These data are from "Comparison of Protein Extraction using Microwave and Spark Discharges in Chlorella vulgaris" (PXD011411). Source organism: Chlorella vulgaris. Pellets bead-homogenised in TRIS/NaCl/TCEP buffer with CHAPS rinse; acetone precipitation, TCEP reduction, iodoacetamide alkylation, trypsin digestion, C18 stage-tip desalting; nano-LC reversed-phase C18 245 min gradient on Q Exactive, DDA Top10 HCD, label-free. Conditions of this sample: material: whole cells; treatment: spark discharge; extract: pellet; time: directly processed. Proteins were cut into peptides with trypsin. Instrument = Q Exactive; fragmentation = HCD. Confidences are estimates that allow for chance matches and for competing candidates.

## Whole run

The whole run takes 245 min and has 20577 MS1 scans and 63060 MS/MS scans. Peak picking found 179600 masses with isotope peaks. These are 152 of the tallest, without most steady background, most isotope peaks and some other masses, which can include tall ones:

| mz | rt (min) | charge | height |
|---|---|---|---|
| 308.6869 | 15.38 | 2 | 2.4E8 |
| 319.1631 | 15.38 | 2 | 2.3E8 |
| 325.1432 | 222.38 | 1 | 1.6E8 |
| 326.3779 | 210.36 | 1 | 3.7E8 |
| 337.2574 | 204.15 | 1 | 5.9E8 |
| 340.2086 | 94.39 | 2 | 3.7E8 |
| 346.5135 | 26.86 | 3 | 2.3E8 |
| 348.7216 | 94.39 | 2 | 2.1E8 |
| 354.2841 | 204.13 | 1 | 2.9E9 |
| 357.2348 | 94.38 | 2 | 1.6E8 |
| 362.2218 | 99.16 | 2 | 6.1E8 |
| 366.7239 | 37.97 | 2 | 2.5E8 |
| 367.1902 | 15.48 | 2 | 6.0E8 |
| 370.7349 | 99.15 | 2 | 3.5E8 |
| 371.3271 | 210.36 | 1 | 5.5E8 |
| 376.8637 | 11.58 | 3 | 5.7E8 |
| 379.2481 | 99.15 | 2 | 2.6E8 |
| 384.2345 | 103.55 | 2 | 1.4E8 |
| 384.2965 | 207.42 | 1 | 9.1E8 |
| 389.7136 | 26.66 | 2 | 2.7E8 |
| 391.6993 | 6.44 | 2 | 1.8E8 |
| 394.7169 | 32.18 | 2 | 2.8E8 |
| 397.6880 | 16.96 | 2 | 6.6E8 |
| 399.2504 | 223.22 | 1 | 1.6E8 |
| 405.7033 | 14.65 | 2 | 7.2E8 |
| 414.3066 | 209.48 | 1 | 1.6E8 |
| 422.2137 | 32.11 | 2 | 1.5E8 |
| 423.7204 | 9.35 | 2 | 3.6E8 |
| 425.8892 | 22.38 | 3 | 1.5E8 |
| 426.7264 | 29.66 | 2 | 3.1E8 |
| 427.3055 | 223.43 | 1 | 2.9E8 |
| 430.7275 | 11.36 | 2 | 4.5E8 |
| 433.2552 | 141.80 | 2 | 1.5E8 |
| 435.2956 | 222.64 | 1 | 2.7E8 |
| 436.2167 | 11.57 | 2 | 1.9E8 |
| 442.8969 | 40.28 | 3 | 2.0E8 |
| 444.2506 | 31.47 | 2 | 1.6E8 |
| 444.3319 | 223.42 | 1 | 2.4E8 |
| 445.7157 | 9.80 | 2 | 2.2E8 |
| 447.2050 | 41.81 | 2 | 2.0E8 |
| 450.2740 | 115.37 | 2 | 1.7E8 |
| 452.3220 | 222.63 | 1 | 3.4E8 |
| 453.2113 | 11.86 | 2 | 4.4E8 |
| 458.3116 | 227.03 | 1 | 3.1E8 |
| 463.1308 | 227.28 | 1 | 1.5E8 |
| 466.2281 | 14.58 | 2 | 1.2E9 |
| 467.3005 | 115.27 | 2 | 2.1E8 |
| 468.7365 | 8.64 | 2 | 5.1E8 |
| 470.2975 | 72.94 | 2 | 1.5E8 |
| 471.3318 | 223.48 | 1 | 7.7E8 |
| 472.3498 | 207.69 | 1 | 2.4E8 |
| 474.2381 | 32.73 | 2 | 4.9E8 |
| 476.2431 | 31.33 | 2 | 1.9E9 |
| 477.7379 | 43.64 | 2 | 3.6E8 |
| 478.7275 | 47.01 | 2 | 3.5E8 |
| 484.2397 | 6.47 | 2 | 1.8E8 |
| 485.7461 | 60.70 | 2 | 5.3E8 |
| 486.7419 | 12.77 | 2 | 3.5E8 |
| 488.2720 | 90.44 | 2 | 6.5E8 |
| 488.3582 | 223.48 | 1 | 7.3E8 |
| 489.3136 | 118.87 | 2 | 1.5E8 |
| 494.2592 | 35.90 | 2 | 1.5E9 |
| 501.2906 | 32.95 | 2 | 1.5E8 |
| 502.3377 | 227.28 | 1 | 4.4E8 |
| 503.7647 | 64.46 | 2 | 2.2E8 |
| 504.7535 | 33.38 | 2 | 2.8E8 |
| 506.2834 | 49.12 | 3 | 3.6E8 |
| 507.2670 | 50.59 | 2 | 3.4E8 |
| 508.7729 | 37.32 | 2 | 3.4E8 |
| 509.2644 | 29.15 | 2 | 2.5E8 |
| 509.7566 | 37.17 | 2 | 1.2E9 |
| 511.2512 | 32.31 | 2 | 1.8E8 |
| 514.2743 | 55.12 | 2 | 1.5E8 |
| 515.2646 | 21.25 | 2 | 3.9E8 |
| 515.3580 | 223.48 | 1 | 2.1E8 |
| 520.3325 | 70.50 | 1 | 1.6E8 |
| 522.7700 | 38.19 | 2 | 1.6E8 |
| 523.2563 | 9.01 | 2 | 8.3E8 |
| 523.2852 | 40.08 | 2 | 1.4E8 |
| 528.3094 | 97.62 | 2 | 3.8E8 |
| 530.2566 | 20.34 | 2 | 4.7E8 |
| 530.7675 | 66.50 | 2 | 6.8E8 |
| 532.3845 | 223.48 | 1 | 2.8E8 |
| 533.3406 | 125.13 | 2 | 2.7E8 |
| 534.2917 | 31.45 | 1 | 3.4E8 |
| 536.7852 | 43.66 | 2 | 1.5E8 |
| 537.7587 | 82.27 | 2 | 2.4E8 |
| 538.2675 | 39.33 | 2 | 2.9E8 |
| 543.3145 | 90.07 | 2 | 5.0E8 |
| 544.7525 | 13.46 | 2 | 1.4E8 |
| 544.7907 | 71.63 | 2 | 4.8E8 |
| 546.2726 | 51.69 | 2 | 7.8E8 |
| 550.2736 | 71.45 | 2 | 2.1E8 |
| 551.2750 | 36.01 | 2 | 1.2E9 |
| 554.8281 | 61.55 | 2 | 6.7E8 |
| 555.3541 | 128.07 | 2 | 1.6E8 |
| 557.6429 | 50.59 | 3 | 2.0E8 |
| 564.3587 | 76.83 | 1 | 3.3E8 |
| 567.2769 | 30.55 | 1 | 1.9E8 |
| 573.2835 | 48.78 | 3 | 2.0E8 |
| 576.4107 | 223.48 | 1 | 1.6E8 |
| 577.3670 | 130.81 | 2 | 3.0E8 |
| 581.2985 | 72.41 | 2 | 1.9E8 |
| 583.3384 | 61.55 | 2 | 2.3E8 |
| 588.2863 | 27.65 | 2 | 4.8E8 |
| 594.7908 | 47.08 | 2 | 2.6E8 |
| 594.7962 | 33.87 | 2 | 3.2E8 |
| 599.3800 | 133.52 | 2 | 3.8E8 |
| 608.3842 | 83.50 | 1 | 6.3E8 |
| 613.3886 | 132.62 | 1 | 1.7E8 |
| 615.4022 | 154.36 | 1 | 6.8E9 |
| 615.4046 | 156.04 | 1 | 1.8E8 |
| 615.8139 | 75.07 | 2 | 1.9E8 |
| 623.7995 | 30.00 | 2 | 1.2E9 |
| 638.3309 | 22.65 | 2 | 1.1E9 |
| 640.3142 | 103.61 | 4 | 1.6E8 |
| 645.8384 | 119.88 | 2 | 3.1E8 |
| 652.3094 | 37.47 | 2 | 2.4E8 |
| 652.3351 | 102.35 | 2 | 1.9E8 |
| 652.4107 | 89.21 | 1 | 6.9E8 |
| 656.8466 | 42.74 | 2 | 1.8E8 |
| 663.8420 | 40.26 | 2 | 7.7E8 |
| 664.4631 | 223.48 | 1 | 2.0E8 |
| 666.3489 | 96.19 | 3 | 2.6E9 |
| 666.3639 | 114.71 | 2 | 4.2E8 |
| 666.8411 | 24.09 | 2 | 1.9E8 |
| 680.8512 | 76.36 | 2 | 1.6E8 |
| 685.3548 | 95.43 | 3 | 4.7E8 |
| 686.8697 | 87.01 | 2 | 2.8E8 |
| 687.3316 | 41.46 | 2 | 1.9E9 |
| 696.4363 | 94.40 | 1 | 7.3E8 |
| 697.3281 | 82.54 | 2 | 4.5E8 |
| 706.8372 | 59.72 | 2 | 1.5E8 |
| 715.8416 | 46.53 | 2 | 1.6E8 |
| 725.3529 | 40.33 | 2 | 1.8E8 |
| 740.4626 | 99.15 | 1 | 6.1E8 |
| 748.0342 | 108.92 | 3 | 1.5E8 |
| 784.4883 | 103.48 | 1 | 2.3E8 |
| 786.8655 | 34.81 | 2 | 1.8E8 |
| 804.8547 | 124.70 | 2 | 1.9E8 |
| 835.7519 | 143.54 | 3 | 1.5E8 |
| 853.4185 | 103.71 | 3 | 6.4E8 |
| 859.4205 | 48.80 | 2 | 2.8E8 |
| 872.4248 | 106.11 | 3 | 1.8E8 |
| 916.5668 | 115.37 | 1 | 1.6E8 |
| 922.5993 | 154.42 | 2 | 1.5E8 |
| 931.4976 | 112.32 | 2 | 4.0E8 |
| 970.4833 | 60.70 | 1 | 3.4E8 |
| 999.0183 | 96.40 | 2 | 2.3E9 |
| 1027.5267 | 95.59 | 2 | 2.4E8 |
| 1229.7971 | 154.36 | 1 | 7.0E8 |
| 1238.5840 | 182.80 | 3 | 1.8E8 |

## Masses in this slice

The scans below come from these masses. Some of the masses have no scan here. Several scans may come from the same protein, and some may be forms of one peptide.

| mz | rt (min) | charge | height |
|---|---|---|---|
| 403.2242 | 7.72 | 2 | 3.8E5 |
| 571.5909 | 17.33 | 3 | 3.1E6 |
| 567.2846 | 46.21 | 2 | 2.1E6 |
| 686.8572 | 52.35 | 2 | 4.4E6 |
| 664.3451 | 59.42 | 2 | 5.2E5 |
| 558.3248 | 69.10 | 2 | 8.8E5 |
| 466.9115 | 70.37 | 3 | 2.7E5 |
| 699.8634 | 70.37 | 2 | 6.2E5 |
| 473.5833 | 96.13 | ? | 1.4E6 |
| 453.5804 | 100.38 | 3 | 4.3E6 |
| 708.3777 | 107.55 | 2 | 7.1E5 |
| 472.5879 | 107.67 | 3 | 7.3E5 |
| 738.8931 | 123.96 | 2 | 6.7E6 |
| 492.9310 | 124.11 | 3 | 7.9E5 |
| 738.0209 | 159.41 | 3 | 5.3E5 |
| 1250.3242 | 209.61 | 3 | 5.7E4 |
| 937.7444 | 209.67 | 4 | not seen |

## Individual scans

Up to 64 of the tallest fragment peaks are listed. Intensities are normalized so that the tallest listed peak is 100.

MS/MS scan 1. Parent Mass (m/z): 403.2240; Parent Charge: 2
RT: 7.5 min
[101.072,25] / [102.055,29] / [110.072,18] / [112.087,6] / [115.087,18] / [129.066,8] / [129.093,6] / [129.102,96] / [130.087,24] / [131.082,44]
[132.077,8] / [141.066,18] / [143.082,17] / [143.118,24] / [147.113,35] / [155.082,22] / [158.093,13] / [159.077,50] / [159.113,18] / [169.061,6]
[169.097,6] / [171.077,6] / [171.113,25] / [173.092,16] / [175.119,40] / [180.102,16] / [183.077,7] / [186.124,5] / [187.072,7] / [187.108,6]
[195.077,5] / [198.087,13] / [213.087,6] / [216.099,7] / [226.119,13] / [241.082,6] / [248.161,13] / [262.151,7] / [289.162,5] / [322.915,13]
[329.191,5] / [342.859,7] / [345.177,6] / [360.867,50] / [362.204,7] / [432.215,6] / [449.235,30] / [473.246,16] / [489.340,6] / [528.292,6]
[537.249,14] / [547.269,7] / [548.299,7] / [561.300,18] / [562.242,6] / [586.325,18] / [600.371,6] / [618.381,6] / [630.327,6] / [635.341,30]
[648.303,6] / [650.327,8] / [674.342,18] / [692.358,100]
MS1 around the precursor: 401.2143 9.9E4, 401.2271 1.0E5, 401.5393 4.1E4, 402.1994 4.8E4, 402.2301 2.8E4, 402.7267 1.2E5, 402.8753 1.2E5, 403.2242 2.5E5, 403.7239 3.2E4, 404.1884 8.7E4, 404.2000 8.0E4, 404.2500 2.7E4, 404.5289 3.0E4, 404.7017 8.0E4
Fragment ions: y1 at 147.113; y2 at 248.161; y3 at 362.204; y4 at 449.235; y5 at 548.299; y6 at 635.341; y7 at 692.358; b2 at 171.113; y1-18 at 129.102; y1-17 at 130.087; y3-17 at 345.177; y7-18 at 674.342; a2 at 143.118
First choice: IGSVSNTK
Estimated probability: 99%
From: F-ATPase gamma subunit (D9Q98_000222, A0A9D4TY13)

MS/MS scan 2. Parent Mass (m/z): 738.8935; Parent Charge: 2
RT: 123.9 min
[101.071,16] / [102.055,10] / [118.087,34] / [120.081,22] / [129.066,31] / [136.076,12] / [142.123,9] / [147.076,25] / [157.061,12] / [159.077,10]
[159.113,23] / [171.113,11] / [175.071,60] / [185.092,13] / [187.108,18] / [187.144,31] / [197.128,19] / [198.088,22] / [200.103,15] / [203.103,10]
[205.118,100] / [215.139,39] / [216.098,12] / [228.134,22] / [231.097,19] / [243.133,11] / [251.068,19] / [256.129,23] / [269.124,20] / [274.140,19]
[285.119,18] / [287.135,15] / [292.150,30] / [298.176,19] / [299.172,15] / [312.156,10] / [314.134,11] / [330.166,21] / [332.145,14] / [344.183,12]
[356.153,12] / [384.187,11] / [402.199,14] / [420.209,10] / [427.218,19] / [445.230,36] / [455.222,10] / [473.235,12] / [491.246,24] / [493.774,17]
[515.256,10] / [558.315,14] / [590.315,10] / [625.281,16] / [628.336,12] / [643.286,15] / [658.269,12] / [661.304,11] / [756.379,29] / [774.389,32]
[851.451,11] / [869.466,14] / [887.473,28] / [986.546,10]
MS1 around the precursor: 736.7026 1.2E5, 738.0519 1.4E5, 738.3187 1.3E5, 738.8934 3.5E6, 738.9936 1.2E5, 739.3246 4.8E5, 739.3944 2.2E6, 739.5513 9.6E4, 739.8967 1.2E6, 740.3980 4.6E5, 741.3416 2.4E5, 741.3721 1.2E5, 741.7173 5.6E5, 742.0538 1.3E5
Fragment ions: y1 at 118.087; y2 at 205.118; y3 at 292.150; y5 at 420.209; y6 at 491.246; y7 at 590.315; b2 at 215.139; b4 at 445.230; b5 at 558.315; b7 at 774.389; b8 at 887.473; b9 at 986.546; y2-18 at 187.108; y3-18 at 274.140; y5-18 at 402.199; y6-18 at 473.235; b2-18 at 197.128; b3-18 at 298.176; b4-18 at 427.218; b7-18 at 756.379; b8-18 at 869.466; a2 at 187.144; AG-28 internal at 101.071; AG internal at 129.066; SS-28 internal at 147.076; SS-18 internal at 157.061; AS internal at 159.077; VA internal at 171.113; SS internal at 175.071; TT-18 internal at 185.092; GAS-18 internal at 198.088; AGA internal at 200.103; TT internal at 203.103; GAS internal at 216.098; VAG internal at 228.134; TE internal at 231.097; EL internal at 243.133; AGAS internal at 287.135; VAGA internal at 299.172; ELS-18 internal at 312.156; TTE-18 internal at 314.134; ELS internal at 330.166; TTE internal at 332.145; TEL internal at 344.183; Imm-E at 102.055
First choice: ITTELSEIVAGASSV
Estimated probability: 99%
From: F-ATPase gamma subunit (D9Q98_000222, A0A9D4TY13)

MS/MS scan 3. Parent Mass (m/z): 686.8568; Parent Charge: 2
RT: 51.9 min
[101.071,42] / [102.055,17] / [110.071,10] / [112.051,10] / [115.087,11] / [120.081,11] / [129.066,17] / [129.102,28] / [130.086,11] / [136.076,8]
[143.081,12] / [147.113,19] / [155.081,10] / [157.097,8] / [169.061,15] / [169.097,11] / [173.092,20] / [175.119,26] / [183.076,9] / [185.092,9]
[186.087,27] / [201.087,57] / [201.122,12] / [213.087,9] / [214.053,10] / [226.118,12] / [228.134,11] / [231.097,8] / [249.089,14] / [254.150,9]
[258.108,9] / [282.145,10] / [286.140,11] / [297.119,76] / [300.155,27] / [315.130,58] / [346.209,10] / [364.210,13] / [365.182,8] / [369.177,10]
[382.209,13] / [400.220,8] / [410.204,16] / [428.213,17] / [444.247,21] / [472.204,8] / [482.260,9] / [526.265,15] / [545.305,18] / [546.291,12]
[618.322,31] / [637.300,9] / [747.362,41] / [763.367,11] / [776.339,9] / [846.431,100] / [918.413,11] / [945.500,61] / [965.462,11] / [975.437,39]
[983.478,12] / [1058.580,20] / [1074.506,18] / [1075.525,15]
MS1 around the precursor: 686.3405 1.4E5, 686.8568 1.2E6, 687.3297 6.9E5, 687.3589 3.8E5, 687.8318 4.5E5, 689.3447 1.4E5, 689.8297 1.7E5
Fragment ions: y1 at 175.119; y5 at 618.322; y6 at 747.362; y7 at 846.431; y8 at 945.500; y9 at 1058.580; b3 at 315.130; b4 at 428.213; y6-18^2+ at 365.182; b2-18 at 169.061; b3-18 at 297.119; b4-18 at 410.204; a1 at 102.055; a4 at 400.220; Imm-Q at 101.071
First choice: EGQLVVESEQVR
Estimated probability: 99%
From: F-ATPase gamma subunit (D9Q98_000222, A0A9D4TY13)
Looks chimeric with: EAVVGAADDAEGAAK/2 at m/z 687.33, with y1 at 147.113; b2 at 201.087; b3 at 300.155; y4 at 346.209; y6 at 546.291; y8 at 776.339; y10 at 918.413; y11 at 975.437; y12 at 1074.506

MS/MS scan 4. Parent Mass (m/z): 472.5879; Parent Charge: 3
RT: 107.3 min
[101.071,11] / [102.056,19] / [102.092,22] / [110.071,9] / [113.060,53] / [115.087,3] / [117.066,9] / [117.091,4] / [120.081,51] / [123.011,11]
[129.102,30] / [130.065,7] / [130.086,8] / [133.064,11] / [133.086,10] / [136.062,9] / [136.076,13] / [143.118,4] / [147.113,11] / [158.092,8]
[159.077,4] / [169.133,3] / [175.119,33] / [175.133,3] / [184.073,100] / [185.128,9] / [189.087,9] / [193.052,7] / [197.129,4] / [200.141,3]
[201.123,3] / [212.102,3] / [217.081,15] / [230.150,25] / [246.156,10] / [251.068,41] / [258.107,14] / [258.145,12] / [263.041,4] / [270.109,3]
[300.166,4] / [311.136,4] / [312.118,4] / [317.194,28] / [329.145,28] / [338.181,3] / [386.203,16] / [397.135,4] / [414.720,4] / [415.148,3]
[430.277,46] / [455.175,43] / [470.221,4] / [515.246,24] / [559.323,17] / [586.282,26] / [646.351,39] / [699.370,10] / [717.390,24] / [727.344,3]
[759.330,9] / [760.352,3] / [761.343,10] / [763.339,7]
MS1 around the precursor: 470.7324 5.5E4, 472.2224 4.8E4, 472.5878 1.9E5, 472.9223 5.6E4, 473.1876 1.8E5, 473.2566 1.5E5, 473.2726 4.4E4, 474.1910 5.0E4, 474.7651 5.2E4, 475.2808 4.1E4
Fragment ions: y1 at 175.119; y2 at 246.156; y3 at 317.194; y4 at 430.277; y5 at 559.323; y6 at 646.351; y7 at 717.390; b2 at 258.145; b3 at 386.203; b4 at 515.246; b5 at 586.282; b6 at 699.370; y1-17 at 158.092; y3-17 at 300.166; a1 at 117.066; a2 at 230.150; QEA-18 internal at 311.136; QEA internal at 329.145; Imm-Q at 101.071; Imm-E at 102.056
First choice: [Carbamidomethyl]-SLQEALASELAAR
Estimated probability: 75%
From: F-ATPase gamma subunit (D9Q98_000222, A0A9D4TY13), if the peptide is right

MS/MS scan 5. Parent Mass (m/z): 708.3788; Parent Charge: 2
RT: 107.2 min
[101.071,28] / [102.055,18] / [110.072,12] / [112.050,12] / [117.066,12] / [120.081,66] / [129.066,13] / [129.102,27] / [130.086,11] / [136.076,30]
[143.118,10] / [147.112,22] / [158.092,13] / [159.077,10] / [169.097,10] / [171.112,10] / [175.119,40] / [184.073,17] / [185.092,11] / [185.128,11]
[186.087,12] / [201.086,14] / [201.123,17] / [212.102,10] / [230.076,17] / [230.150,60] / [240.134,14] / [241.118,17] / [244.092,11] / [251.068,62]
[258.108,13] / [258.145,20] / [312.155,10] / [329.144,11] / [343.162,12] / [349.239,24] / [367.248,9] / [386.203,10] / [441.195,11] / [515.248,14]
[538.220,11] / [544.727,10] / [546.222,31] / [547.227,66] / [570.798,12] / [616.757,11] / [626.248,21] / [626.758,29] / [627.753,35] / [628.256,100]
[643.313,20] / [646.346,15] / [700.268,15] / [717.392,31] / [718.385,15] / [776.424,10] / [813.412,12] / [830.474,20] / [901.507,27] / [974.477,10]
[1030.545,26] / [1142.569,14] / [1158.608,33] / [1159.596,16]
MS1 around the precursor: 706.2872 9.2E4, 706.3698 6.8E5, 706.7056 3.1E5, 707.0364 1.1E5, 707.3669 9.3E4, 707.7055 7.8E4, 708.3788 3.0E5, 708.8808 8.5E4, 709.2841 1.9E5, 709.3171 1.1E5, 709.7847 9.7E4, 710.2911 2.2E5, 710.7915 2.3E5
Fragment ions: y1 at 175.119; y6 at 646.346; y7 at 717.392; y8 at 830.474; y9 at 901.507; y10 at 1030.545; y11 at 1158.608; b2 at 258.145; b3 at 386.203; b4 at 515.248; y1-17 at 158.092; y11-18^2+ at 570.798; b2-18 at 240.134; a1 at 117.066; a2 at 230.150; QEA internal at 329.144; Imm-Q at 101.071; Imm-E at 102.055
First choice: [Carbamidomethyl]-SLQEALASELAAR
Estimated probability: 70%
From: F-ATPase gamma subunit (D9Q98_000222, A0A9D4TY13), if the peptide is right

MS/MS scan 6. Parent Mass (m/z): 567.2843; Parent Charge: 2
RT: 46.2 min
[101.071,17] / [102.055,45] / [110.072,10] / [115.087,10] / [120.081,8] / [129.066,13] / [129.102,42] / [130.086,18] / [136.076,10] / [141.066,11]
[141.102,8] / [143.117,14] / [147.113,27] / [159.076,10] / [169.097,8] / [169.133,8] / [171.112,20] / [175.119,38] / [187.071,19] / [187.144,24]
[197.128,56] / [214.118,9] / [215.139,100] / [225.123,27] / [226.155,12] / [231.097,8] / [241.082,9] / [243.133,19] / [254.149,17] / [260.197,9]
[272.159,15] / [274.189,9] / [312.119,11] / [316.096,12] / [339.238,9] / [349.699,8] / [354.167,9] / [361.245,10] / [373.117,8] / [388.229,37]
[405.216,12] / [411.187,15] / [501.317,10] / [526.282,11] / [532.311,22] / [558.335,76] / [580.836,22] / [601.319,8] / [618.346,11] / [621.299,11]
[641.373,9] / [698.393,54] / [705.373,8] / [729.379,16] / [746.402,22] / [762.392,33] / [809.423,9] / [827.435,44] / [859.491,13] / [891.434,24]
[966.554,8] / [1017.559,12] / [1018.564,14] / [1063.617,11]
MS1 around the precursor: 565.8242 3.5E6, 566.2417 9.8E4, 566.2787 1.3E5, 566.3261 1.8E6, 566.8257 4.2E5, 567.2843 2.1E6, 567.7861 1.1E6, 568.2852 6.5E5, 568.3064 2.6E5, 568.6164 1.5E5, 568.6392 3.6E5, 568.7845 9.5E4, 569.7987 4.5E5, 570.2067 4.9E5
Fragment ions: y1 at 175.119; y2 at 274.189; y3 at 388.229; y4 at 501.317; y5 at 558.335; y6 at 705.373; y7 at 762.392; y8 at 891.434; b2 at 243.133; y6-64 at 641.373; y7-64 at 698.393; y8-64 at 827.435; b2-18 at 225.123; b3-18 at 354.167; b4-18 at 411.187; a1 at 102.055; a2 at 215.139
First choice: ELEGM[Oxidation]GINVR
Estimated probability: 99%
From: F-ATPase gamma subunit (D9Q98_000222, A0A9D4TY13)
Looks chimeric with: LGTLQQETLK/2 at m/z 565.82, with y1 at 147.113; b2 at 171.112; y2 at 260.197; b3 at 272.159; y3 at 361.245; y5 at 618.346; y6 at 746.402; y7 at 859.491; y9 at 1017.559

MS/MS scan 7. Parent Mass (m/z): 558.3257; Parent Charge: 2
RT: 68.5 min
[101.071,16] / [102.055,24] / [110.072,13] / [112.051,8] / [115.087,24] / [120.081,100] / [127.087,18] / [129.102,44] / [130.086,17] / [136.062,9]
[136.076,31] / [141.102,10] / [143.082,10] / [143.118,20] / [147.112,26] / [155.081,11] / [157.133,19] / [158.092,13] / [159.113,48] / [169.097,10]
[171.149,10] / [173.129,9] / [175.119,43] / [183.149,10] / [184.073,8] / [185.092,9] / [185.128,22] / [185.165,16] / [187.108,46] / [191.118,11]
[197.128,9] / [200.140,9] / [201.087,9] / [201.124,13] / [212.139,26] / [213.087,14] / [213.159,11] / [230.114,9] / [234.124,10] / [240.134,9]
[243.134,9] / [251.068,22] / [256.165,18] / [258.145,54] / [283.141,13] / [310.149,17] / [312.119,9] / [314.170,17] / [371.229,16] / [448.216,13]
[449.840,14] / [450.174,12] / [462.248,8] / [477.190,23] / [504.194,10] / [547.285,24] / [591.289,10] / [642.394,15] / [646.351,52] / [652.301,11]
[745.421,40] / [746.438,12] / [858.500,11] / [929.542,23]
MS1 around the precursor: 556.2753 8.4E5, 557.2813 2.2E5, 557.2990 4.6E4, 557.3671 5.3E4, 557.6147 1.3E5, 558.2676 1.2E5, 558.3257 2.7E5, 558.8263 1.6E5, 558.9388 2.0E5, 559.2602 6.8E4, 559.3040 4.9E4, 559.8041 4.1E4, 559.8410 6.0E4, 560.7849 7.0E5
Fragment ions: y1 at 175.119; y4 at 448.216; y5 at 547.285; y6 at 646.351; y7 at 745.421; y8 at 858.500; y9 at 929.542; b2 at 187.108; b3 at 258.145; b4 at 371.229; y1-17 at 158.092; b2-18 at 169.097; b3-18 at 240.134; a2 at 159.113
First choice: SVALVVVTGDR
Estimated probability: 99%
From: F-ATPase gamma subunit (D9Q98_000222, A0A9D4TY13)

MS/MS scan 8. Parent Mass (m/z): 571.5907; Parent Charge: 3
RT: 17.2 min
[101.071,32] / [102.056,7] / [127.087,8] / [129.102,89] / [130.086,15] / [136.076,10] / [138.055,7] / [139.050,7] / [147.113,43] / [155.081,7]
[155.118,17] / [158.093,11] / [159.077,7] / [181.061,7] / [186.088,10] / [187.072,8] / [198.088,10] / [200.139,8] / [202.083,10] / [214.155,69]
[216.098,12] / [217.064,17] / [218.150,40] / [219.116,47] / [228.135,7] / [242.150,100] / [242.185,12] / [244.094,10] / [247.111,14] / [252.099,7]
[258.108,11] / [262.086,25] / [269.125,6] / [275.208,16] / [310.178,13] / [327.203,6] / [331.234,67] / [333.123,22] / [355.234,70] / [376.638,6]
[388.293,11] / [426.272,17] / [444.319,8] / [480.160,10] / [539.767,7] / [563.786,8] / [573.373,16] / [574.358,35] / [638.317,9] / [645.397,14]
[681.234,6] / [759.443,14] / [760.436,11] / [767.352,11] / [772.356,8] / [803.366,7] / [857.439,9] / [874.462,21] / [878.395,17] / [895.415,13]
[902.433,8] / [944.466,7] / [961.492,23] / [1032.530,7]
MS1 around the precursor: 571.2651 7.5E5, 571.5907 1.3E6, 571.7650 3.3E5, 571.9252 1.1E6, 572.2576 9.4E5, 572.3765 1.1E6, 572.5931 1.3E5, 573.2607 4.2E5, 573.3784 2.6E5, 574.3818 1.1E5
Fragment ions: y1 at 147.113; y2 at 275.208; y3 at 388.293; y5 at 574.358; y6 at 645.397; y7 at 759.443; y8 at 874.462; y9 at 961.492; y10 at 1032.530; b2 at 262.086; b3 at 333.123; b4 at 480.160; b6 at 681.234; y1-18 at 129.102; y1-17 at 130.086; y8-17 at 857.439; y9-17 at 944.466; b2-64 at 198.088; b3-64 at 269.125; AGE internal at 258.108; Imm-E at 102.056
First choice: M[Oxidation]NAM[Oxidation]SNASDNAGELKK
Estimated probability: 99%
From: F-ATPase gamma subunit (D9Q98_000222, A0A9D4TY13)

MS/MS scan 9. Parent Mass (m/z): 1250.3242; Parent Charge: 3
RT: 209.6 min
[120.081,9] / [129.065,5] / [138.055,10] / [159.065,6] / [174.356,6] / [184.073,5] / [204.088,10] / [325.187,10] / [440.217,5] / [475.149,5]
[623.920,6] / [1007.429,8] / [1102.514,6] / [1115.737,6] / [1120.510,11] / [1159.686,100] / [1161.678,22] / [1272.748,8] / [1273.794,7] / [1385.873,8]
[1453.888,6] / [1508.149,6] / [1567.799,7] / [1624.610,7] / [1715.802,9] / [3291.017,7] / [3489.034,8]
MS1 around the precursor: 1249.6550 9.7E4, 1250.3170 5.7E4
Fragment ions: y10 at 1159.686; y11 at 1272.748; y12 at 1385.873; b10 at 1007.429; b11 at 1120.510; b11-18 at 1102.514; AG internal at 129.065; PVQ internal at 325.187; Imm-F at 120.081
First choice: TATDDFDAGLIFEQDPVQIVDALLPLYLNASLLR with an M+2 precursor
Estimated probability: 60%
From: F-ATPase gamma subunit (D9Q98_000222, A0A9D4TY13), if the peptide is right

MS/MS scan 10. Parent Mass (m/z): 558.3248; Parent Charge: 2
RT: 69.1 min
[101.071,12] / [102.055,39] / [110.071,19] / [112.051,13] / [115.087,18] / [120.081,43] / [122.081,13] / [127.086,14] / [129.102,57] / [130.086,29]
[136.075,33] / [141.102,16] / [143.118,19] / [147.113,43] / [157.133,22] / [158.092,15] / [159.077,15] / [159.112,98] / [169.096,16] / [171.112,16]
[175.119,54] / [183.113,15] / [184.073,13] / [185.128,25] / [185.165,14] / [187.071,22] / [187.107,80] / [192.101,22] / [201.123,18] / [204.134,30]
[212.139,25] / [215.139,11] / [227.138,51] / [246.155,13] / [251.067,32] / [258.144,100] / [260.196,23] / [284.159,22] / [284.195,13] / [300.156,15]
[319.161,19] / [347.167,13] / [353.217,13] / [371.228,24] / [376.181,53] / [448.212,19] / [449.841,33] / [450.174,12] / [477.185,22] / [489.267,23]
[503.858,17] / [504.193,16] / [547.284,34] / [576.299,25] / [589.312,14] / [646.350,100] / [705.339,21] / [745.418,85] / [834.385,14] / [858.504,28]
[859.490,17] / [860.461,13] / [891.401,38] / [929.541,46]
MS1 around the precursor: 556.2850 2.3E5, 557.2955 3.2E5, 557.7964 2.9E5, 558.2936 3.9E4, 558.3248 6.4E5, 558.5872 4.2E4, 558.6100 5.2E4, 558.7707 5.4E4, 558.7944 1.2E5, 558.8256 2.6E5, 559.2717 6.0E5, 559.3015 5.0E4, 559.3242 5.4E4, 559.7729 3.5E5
Same precursor as scan 7. The peaks in common include scan 7's b4, y1, y4, y5, y6, y7, y8 and y9.
Fragment ions: y1 at 175.119; y3 at 347.167; y4 at 448.212; y5 at 547.284; y6 at 646.350; y7 at 745.418; y8 at 858.504; y9 at 929.541; b2 at 187.107; b3 at 258.144; b4 at 371.228; y1-17 at 158.092; b2-18 at 169.096; b4-18 at 353.217; a2 at 159.112; VAL internal at 284.195
First choice: SVALVVVTGDR
Estimated probability: 99%
From: F-ATPase gamma subunit (D9Q98_000222, A0A9D4TY13)

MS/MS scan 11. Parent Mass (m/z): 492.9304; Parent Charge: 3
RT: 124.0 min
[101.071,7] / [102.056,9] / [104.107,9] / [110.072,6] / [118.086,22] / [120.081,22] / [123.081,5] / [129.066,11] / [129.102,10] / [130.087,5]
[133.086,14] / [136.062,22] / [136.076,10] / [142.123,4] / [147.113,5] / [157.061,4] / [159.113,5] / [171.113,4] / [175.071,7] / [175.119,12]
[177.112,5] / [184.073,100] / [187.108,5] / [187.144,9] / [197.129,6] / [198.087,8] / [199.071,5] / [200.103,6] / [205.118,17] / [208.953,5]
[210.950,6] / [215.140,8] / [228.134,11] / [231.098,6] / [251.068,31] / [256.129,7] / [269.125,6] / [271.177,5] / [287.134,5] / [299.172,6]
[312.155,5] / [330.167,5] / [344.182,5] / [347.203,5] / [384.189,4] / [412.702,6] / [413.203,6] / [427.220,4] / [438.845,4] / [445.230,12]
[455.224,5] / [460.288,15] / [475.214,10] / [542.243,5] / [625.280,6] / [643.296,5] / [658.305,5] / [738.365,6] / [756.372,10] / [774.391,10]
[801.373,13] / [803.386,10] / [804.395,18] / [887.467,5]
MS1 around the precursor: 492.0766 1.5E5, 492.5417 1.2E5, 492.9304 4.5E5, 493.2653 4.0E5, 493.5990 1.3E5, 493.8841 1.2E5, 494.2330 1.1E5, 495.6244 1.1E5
Same neutral mass as scan 2, in a different charge state and at about the same time. Recurring here: scan 2's b2, b4, b7, b8, y1 and y2.
Fragment ions: y1 at 118.086; y2 at 205.118; b2 at 215.140; b4 at 445.230; b7 at 774.391; b8 at 887.467; y2-18 at 187.108; b2-18 at 197.129; b4-18 at 427.220; b7-18 at 756.372; a2 at 187.144; Imm-E at 102.056
First choice: ITTELSEIVAGASSV
Estimated probability: 90%
From: F-ATPase gamma subunit (D9Q98_000222, A0A9D4TY13)

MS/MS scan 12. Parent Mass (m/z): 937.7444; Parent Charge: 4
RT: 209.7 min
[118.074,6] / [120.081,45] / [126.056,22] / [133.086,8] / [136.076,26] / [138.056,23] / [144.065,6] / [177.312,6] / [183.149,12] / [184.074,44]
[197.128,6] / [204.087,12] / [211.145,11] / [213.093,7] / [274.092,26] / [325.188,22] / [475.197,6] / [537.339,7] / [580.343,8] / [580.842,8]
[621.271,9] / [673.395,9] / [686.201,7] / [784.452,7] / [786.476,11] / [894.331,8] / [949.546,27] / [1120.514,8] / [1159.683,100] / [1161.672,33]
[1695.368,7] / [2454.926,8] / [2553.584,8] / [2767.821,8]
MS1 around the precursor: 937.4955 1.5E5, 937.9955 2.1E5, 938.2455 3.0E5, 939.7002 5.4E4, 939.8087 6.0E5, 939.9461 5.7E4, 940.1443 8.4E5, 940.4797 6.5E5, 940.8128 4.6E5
Fragment ions: y6 at 673.395; y7 at 786.476; y8 at 949.546; y10 at 1159.683; y10^2+ at 580.343; b9 at 894.331; b11 at 1120.514; LP-28 internal at 183.149; PV internal at 197.128; LP internal at 211.145; PVQ internal at 325.188; PVQIV internal at 537.339; Imm-F at 120.081; Imm-Y at 136.076; y10^2+ iso1 at 580.842
First choice: TATDDFDAGLIFEQDPVQIVDALLPLYLNASLLR with an M+1 precursor
Estimated probability: 60%
From: F-ATPase gamma subunit (D9Q98_000222, A0A9D4TY13), if the peptide is right

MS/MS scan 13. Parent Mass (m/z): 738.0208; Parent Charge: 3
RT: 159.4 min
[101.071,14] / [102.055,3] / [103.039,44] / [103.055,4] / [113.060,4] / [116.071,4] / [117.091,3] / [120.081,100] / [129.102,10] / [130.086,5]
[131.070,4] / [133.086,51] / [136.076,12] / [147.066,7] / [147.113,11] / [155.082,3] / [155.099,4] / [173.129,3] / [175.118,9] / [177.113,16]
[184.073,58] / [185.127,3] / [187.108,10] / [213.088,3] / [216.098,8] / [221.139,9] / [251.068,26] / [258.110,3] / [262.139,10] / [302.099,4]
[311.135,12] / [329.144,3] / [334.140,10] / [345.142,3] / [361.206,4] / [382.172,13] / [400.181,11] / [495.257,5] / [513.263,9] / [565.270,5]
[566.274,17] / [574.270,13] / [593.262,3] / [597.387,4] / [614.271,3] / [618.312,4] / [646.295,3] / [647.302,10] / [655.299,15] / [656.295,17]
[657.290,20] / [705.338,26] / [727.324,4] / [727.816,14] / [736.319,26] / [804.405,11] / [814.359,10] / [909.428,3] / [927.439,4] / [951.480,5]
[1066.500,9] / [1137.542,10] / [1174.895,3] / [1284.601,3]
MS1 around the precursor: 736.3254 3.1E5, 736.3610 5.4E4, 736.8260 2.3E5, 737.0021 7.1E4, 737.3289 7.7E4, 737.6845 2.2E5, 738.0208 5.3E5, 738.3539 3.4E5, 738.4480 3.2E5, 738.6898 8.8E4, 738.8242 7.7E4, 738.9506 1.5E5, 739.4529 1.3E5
Fragment ions: y1 at 147.113; y2 at 262.139; y3 at 361.206; y5 at 618.312; y6 at 705.338; y7 at 804.405; y8 at 951.480; y9 at 1066.500; y10 at 1137.542; y11 at 1284.601; b3 at 329.144; b4 at 400.181; b5 at 513.263; b8 at 814.359; b9 at 927.439; y1-18 at 129.102; y1-17 at 130.086; b3-18 at 311.135; b4-18 at 382.172; b5-18 at 495.257; b9-18 at 909.428; a1 at 102.055; ADD internal at 302.099; FAD internal at 334.140; SQE internal at 345.142; Imm-Q at 101.071; Imm-F at 120.081
First choice: EAQAIADDIFADFVSQEVDK with an M+1 precursor
Estimated probability: 99%
From: F-ATPase gamma subunit (D9Q98_000222, A0A9D4TY13)

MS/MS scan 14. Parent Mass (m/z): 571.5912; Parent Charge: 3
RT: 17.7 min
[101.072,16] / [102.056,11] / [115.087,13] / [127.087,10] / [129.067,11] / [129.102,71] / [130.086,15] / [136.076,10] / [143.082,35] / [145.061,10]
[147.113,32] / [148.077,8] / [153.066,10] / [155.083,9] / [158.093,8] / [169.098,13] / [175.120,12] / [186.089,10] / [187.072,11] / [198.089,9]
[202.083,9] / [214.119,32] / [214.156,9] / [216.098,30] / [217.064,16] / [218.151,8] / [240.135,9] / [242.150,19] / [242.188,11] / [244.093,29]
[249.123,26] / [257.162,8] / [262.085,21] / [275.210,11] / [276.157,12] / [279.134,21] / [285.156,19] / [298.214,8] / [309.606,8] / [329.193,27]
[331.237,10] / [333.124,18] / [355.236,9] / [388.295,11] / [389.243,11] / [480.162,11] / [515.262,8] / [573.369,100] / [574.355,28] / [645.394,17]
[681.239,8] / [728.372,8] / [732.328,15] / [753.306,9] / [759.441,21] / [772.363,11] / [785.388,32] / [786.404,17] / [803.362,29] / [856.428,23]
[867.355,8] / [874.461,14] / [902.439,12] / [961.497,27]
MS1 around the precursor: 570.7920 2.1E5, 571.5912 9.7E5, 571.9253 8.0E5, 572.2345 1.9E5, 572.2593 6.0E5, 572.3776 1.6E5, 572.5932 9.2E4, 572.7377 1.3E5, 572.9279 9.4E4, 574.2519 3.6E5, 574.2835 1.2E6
The same precursor as scan 8. The peaks in common include that scan's y1, y2, y3, y5, y6, y7, y8 and y9.
Fragment ions: y1 at 147.113; y2 at 275.210; y3 at 388.295; y5 at 574.355; y6 at 645.394; y7 at 759.441; y8 at 874.461; y9 at 961.497; b2 at 262.085; b3 at 333.124; b4 at 480.162; b6 at 681.239; y1-18 at 129.102; y1-17 at 130.086; b2-64 at 198.089; Imm-E at 102.056
First choice: M[Oxidation]NAM[Oxidation]SNASDNAGELKK
Estimated probability: 99%
From: F-ATPase gamma subunit (D9Q98_000222, A0A9D4TY13)

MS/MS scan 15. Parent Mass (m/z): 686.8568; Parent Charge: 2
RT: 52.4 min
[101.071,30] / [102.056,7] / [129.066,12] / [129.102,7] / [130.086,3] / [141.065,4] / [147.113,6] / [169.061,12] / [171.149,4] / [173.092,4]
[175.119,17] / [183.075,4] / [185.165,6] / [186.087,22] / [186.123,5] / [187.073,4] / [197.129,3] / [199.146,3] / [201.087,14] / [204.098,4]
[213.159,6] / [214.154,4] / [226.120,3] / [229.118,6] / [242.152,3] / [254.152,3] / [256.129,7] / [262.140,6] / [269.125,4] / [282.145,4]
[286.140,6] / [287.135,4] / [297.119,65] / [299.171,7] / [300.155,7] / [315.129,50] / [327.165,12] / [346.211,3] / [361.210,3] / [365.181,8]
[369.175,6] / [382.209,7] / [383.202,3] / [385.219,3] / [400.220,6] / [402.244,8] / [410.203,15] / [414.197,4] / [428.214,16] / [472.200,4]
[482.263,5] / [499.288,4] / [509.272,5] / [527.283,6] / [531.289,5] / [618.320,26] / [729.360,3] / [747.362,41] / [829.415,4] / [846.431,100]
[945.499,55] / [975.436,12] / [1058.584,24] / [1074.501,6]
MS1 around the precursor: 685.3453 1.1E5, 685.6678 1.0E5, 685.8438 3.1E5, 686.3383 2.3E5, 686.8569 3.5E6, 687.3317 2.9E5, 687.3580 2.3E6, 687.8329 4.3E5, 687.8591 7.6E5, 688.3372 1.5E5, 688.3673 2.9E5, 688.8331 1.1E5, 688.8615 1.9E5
The same precursor as scan 3. The peaks in common include that scan's b3, b4, y1, y5, y6, y7, y8 and y9.
Fragment ions: y1 at 175.119; y3 at 402.244; y4 at 531.289; y5 at 618.320; y6 at 747.362; y7 at 846.431; y8 at 945.499; y9 at 1058.584; b2 at 187.073; b3 at 315.129; b4 at 428.214; b5 at 527.283; y3-17 at 385.219; y6-18^2+ at 365.181; b2-18 at 169.061; b3-18 at 297.119; b4-18 at 410.203; b5-18 at 509.272; a1 at 102.056; a3 at 287.135; a4 at 400.220; a5 at 499.288; VV-28 internal at 171.149; LV-28 internal at 185.165; GQ internal at 186.087; VV internal at 199.146; LV internal at 213.159; QL-28 internal at 214.154; VE internal at 229.118; QL internal at 242.152; GQL internal at 299.171; Imm-Q at 101.071
First choice: EGQLVVESEQVR
Estimated probability: 99%
From: F-ATPase gamma subunit (D9Q98_000222, A0A9D4TY13)
Looks chimeric with: EAVVGAADDAEGAAK/2 at m/z 687.33, with y1 at 147.113; b2 at 201.087; b3 at 300.155; y4 at 346.211; y11 at 975.436; y12 at 1074.501

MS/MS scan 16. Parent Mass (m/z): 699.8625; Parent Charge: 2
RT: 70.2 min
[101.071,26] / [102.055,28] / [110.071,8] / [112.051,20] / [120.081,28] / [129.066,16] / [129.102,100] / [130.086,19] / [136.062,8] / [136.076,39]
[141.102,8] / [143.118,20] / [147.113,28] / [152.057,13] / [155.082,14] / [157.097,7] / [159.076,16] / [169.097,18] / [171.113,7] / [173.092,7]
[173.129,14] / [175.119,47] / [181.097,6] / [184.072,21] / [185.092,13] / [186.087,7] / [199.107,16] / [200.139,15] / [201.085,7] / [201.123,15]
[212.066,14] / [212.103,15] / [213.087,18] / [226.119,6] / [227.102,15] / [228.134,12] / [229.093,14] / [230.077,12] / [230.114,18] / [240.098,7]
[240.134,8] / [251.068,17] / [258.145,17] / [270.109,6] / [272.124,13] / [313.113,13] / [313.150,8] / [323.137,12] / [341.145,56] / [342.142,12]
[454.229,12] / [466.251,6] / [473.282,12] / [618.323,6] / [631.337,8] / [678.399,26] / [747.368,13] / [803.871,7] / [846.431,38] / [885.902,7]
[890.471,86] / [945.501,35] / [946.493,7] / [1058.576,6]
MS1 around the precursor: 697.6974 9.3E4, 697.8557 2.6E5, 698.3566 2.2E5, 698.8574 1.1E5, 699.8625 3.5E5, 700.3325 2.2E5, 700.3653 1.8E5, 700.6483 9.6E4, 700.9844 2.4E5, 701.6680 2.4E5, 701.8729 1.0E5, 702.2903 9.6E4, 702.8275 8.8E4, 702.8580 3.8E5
Relative to scan 3, the neutral mass is about 26.01 Da heavier. The peaks in common include that scan's y1, y5, y6, y7, y8 and y9. Moved by the same mass: that scan's b3 to 341.145, b4 to 454.229.
Fragment ions: y1 at 175.119; y5 at 618.323; y6 at 747.368; y7 at 846.431; y8 at 945.501; y9 at 1058.576; b2 at 213.087; b3 at 341.145; b4 at 454.229; b3-18 at 323.137; a2 at 185.092; a3 at 313.150; Imm-Q at 101.071; Imm-E at 102.055
First choice: [Delta:H(2)C(2)]-EGQLVVESEQVR
Estimated probability: 90%
From: F-ATPase gamma subunit (D9Q98_000222, A0A9D4TY13)

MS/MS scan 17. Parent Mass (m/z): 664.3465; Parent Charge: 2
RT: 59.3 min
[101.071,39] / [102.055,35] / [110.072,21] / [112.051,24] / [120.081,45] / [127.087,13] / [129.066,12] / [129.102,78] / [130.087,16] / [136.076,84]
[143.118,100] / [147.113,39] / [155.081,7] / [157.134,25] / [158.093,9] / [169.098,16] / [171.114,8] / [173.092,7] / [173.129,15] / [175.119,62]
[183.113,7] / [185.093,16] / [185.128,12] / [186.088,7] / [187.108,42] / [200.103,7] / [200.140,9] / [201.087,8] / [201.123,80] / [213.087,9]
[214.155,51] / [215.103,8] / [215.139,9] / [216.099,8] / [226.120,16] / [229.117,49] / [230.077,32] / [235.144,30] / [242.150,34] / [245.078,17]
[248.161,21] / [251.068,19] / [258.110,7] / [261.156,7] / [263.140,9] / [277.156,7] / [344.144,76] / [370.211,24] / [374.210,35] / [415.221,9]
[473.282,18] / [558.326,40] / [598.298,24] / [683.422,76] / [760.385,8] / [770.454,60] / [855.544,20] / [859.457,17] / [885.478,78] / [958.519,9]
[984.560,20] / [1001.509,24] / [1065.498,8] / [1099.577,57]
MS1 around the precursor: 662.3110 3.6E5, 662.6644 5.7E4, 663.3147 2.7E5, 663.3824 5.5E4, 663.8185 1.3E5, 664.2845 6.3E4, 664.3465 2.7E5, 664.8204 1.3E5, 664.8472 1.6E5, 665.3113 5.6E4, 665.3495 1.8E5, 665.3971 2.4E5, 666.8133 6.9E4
Fragment ions: y1 at 175.119; y3 at 374.210; y4 at 473.282; y6 at 683.422; y7 at 770.454; y8 at 885.478; y9 at 984.560; y10 at 1099.577; b2 at 229.117; b3 at 344.144; y1-17 at 158.093; a2 at 201.123; Imm-Q at 101.071; Imm-E at 102.055
First choice: VEDVDSPLVAQR
Estimated probability: 99%
From: F-ATPase gamma subunit (D9Q98_000222, A0A9D4TY13)

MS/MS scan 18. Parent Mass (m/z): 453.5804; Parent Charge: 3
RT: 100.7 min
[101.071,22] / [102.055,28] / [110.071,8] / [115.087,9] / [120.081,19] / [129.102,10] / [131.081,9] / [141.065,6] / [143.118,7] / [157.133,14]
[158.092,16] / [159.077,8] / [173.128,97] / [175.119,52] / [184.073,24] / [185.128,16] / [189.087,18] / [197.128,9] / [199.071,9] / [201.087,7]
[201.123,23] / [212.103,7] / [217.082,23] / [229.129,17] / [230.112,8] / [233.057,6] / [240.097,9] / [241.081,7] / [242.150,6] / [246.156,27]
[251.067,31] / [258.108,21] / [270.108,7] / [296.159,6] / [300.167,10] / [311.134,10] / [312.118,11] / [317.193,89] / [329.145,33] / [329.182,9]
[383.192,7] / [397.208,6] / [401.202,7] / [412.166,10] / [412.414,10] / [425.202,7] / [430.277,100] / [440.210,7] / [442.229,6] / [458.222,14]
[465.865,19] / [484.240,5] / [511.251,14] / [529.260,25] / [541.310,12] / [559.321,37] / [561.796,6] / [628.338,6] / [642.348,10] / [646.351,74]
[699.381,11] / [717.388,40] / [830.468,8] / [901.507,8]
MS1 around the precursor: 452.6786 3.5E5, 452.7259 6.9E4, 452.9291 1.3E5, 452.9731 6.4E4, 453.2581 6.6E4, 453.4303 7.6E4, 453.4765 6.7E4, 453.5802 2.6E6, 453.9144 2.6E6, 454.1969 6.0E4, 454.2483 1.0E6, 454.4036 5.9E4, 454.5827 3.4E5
Fragment ions: y1 at 175.119; y2 at 246.156; y3 at 317.193; y4 at 430.277; y5 at 559.321; y6 at 646.351; y7 at 717.388; y8 at 830.468; y9 at 901.507; b2 at 201.123; b3 at 329.182; b4 at 458.222; b5 at 529.260; b6 at 642.348; y1-17 at 158.092; y2-17 at 229.129; y3-17 at 300.167; y5-18 at 541.310; y6-18 at 628.338; y7-18 at 699.381; b4-18 at 440.210; b5-18 at 511.251; a2 at 173.128; AS-28 internal at 131.081; AS-18 internal at 141.065; AL-28 internal at 157.133; AS internal at 159.077; AL internal at 185.128; SE-28 internal at 189.087; SE-18 internal at 199.071; EA internal at 201.087; SE internal at 217.082; QE-28 internal at 230.112; QE-18 internal at 240.097; LQ internal at 242.150; QE internal at 258.108; QEA-18 internal at 311.134; QEA internal at 329.145; LASE internal at 401.202; LQEA internal at 442.229; Imm-Q at 101.071; Imm-E at 102.055
First choice: SLQEALASELAAR
Estimated probability: 99%
From: F-ATPase gamma subunit (D9Q98_000222, A0A9D4TY13)

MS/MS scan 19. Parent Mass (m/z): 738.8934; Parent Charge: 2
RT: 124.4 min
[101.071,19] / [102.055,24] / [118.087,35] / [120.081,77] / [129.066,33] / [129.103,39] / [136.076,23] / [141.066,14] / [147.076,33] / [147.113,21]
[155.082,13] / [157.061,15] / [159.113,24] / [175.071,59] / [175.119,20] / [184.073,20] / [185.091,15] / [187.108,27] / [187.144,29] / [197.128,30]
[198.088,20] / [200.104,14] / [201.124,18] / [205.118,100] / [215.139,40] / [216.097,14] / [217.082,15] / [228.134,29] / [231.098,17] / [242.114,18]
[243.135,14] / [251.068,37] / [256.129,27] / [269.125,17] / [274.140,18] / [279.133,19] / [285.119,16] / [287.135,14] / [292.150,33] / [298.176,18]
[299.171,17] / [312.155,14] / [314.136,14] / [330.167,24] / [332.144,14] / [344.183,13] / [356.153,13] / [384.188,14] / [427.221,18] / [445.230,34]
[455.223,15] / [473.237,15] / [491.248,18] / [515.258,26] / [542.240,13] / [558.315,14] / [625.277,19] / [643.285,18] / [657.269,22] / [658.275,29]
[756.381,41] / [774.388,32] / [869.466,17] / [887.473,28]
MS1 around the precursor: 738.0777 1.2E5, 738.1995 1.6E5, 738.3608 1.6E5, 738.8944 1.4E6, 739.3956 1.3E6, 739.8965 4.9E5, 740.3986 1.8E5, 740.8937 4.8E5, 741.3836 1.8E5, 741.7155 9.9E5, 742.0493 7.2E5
The same precursor as scan 2. Shared peaks include that scan's b4, b5, b7, b8, y1, y2, y3 and y6.
Fragment ions: y1 at 118.087; y2 at 205.118; y3 at 292.150; y6 at 491.248; b2 at 215.139; b4 at 445.230; b5 at 558.315; b7 at 774.388; b8 at 887.473; y2-18 at 187.108; y3-18 at 274.140; y6-18 at 473.237; b2-18 at 197.128; b3-18 at 298.176; b4-18 at 427.221; b7-18 at 756.381; b8-18 at 869.466; a2 at 187.144; GAS-18 internal at 198.088; AGA internal at 200.104; GAS internal at 216.097; VAG internal at 228.134; AGAS internal at 287.135; VAGA internal at 299.171; ELS-18 internal at 312.155; TTE-18 internal at 314.136; ELS internal at 330.167; TTE internal at 332.144; TEL internal at 344.183; Imm-E at 102.055
First choice: ITTELSEIVAGASSV
Estimated probability: 99%
From: F-ATPase gamma subunit (D9Q98_000222, A0A9D4TY13)

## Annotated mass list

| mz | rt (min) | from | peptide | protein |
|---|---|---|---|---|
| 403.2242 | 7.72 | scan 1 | IGSVSNTK | F-ATPase gamma subunit (A0A9D4TY13) |
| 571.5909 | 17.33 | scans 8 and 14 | M[Oxidation]NAM[Oxidation]SNASDNAGELKK | F-ATPase gamma subunit (A0A9D4TY13) |
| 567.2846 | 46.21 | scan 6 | ELEGM[Oxidation]GINVR | F-ATPase gamma subunit (A0A9D4TY13) |
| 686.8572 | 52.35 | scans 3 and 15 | EGQLVVESEQVR | F-ATPase gamma subunit (A0A9D4TY13) |
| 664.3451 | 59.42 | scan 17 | VEDVDSPLVAQR | F-ATPase gamma subunit (A0A9D4TY13) |
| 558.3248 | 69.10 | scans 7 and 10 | SVALVVVTGDR | F-ATPase gamma subunit (A0A9D4TY13) |
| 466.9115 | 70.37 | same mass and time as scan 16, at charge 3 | [Delta:H(2)C(2)]-EGQLVVESEQVR | F-ATPase gamma subunit (A0A9D4TY13) |
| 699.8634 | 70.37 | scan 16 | [Delta:H(2)C(2)]-EGQLVVESEQVR | F-ATPase gamma subunit (A0A9D4TY13) |
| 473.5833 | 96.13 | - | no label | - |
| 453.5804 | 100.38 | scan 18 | SLQEALASELAAR | F-ATPase gamma subunit (A0A9D4TY13) |
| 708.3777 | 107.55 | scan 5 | [Carbamidomethyl]-SLQEALASELAAR (uncertain) | F-ATPase gamma subunit (A0A9D4TY13), if the peptide is right |
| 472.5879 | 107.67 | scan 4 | [Carbamidomethyl]-SLQEALASELAAR (uncertain) | F-ATPase gamma subunit (A0A9D4TY13), if the peptide is right |
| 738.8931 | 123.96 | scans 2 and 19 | ITTELSEIVAGASSV | F-ATPase gamma subunit (A0A9D4TY13) |
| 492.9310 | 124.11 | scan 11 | ITTELSEIVAGASSV | F-ATPase gamma subunit (A0A9D4TY13) |
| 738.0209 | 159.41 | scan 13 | EAQAIADDIFADFVSQEVDK with an M+1 precursor | F-ATPase gamma subunit (A0A9D4TY13) |
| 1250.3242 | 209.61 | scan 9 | TATDDFDAGLIFEQDPVQIVDALLPLYLNASLLR with an M+2 precursor (uncertain) | F-ATPase gamma subunit (A0A9D4TY13), if the peptide is right |
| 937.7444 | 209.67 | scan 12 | TATDDFDAGLIFEQDPVQIVDALLPLYLNASLLR with an M+1 precursor (uncertain) | F-ATPase gamma subunit (A0A9D4TY13), if the peptide is right |

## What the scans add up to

- Scans 1, 2, 3, 6, 7, 8, 10, 11, 13, 14, 15, 16, 17, 18 and 19: 9 peptides of F-ATPase gamma subunit (D9Q98_000222, A0A9D4TY13). These scans cover residues 43-50, 94-105, 109-119, 139-148, 182-201, 253-264, 299-327 and 341-355 of its 355 residues. Scans 4, 5, 9 and 12 may belong here too.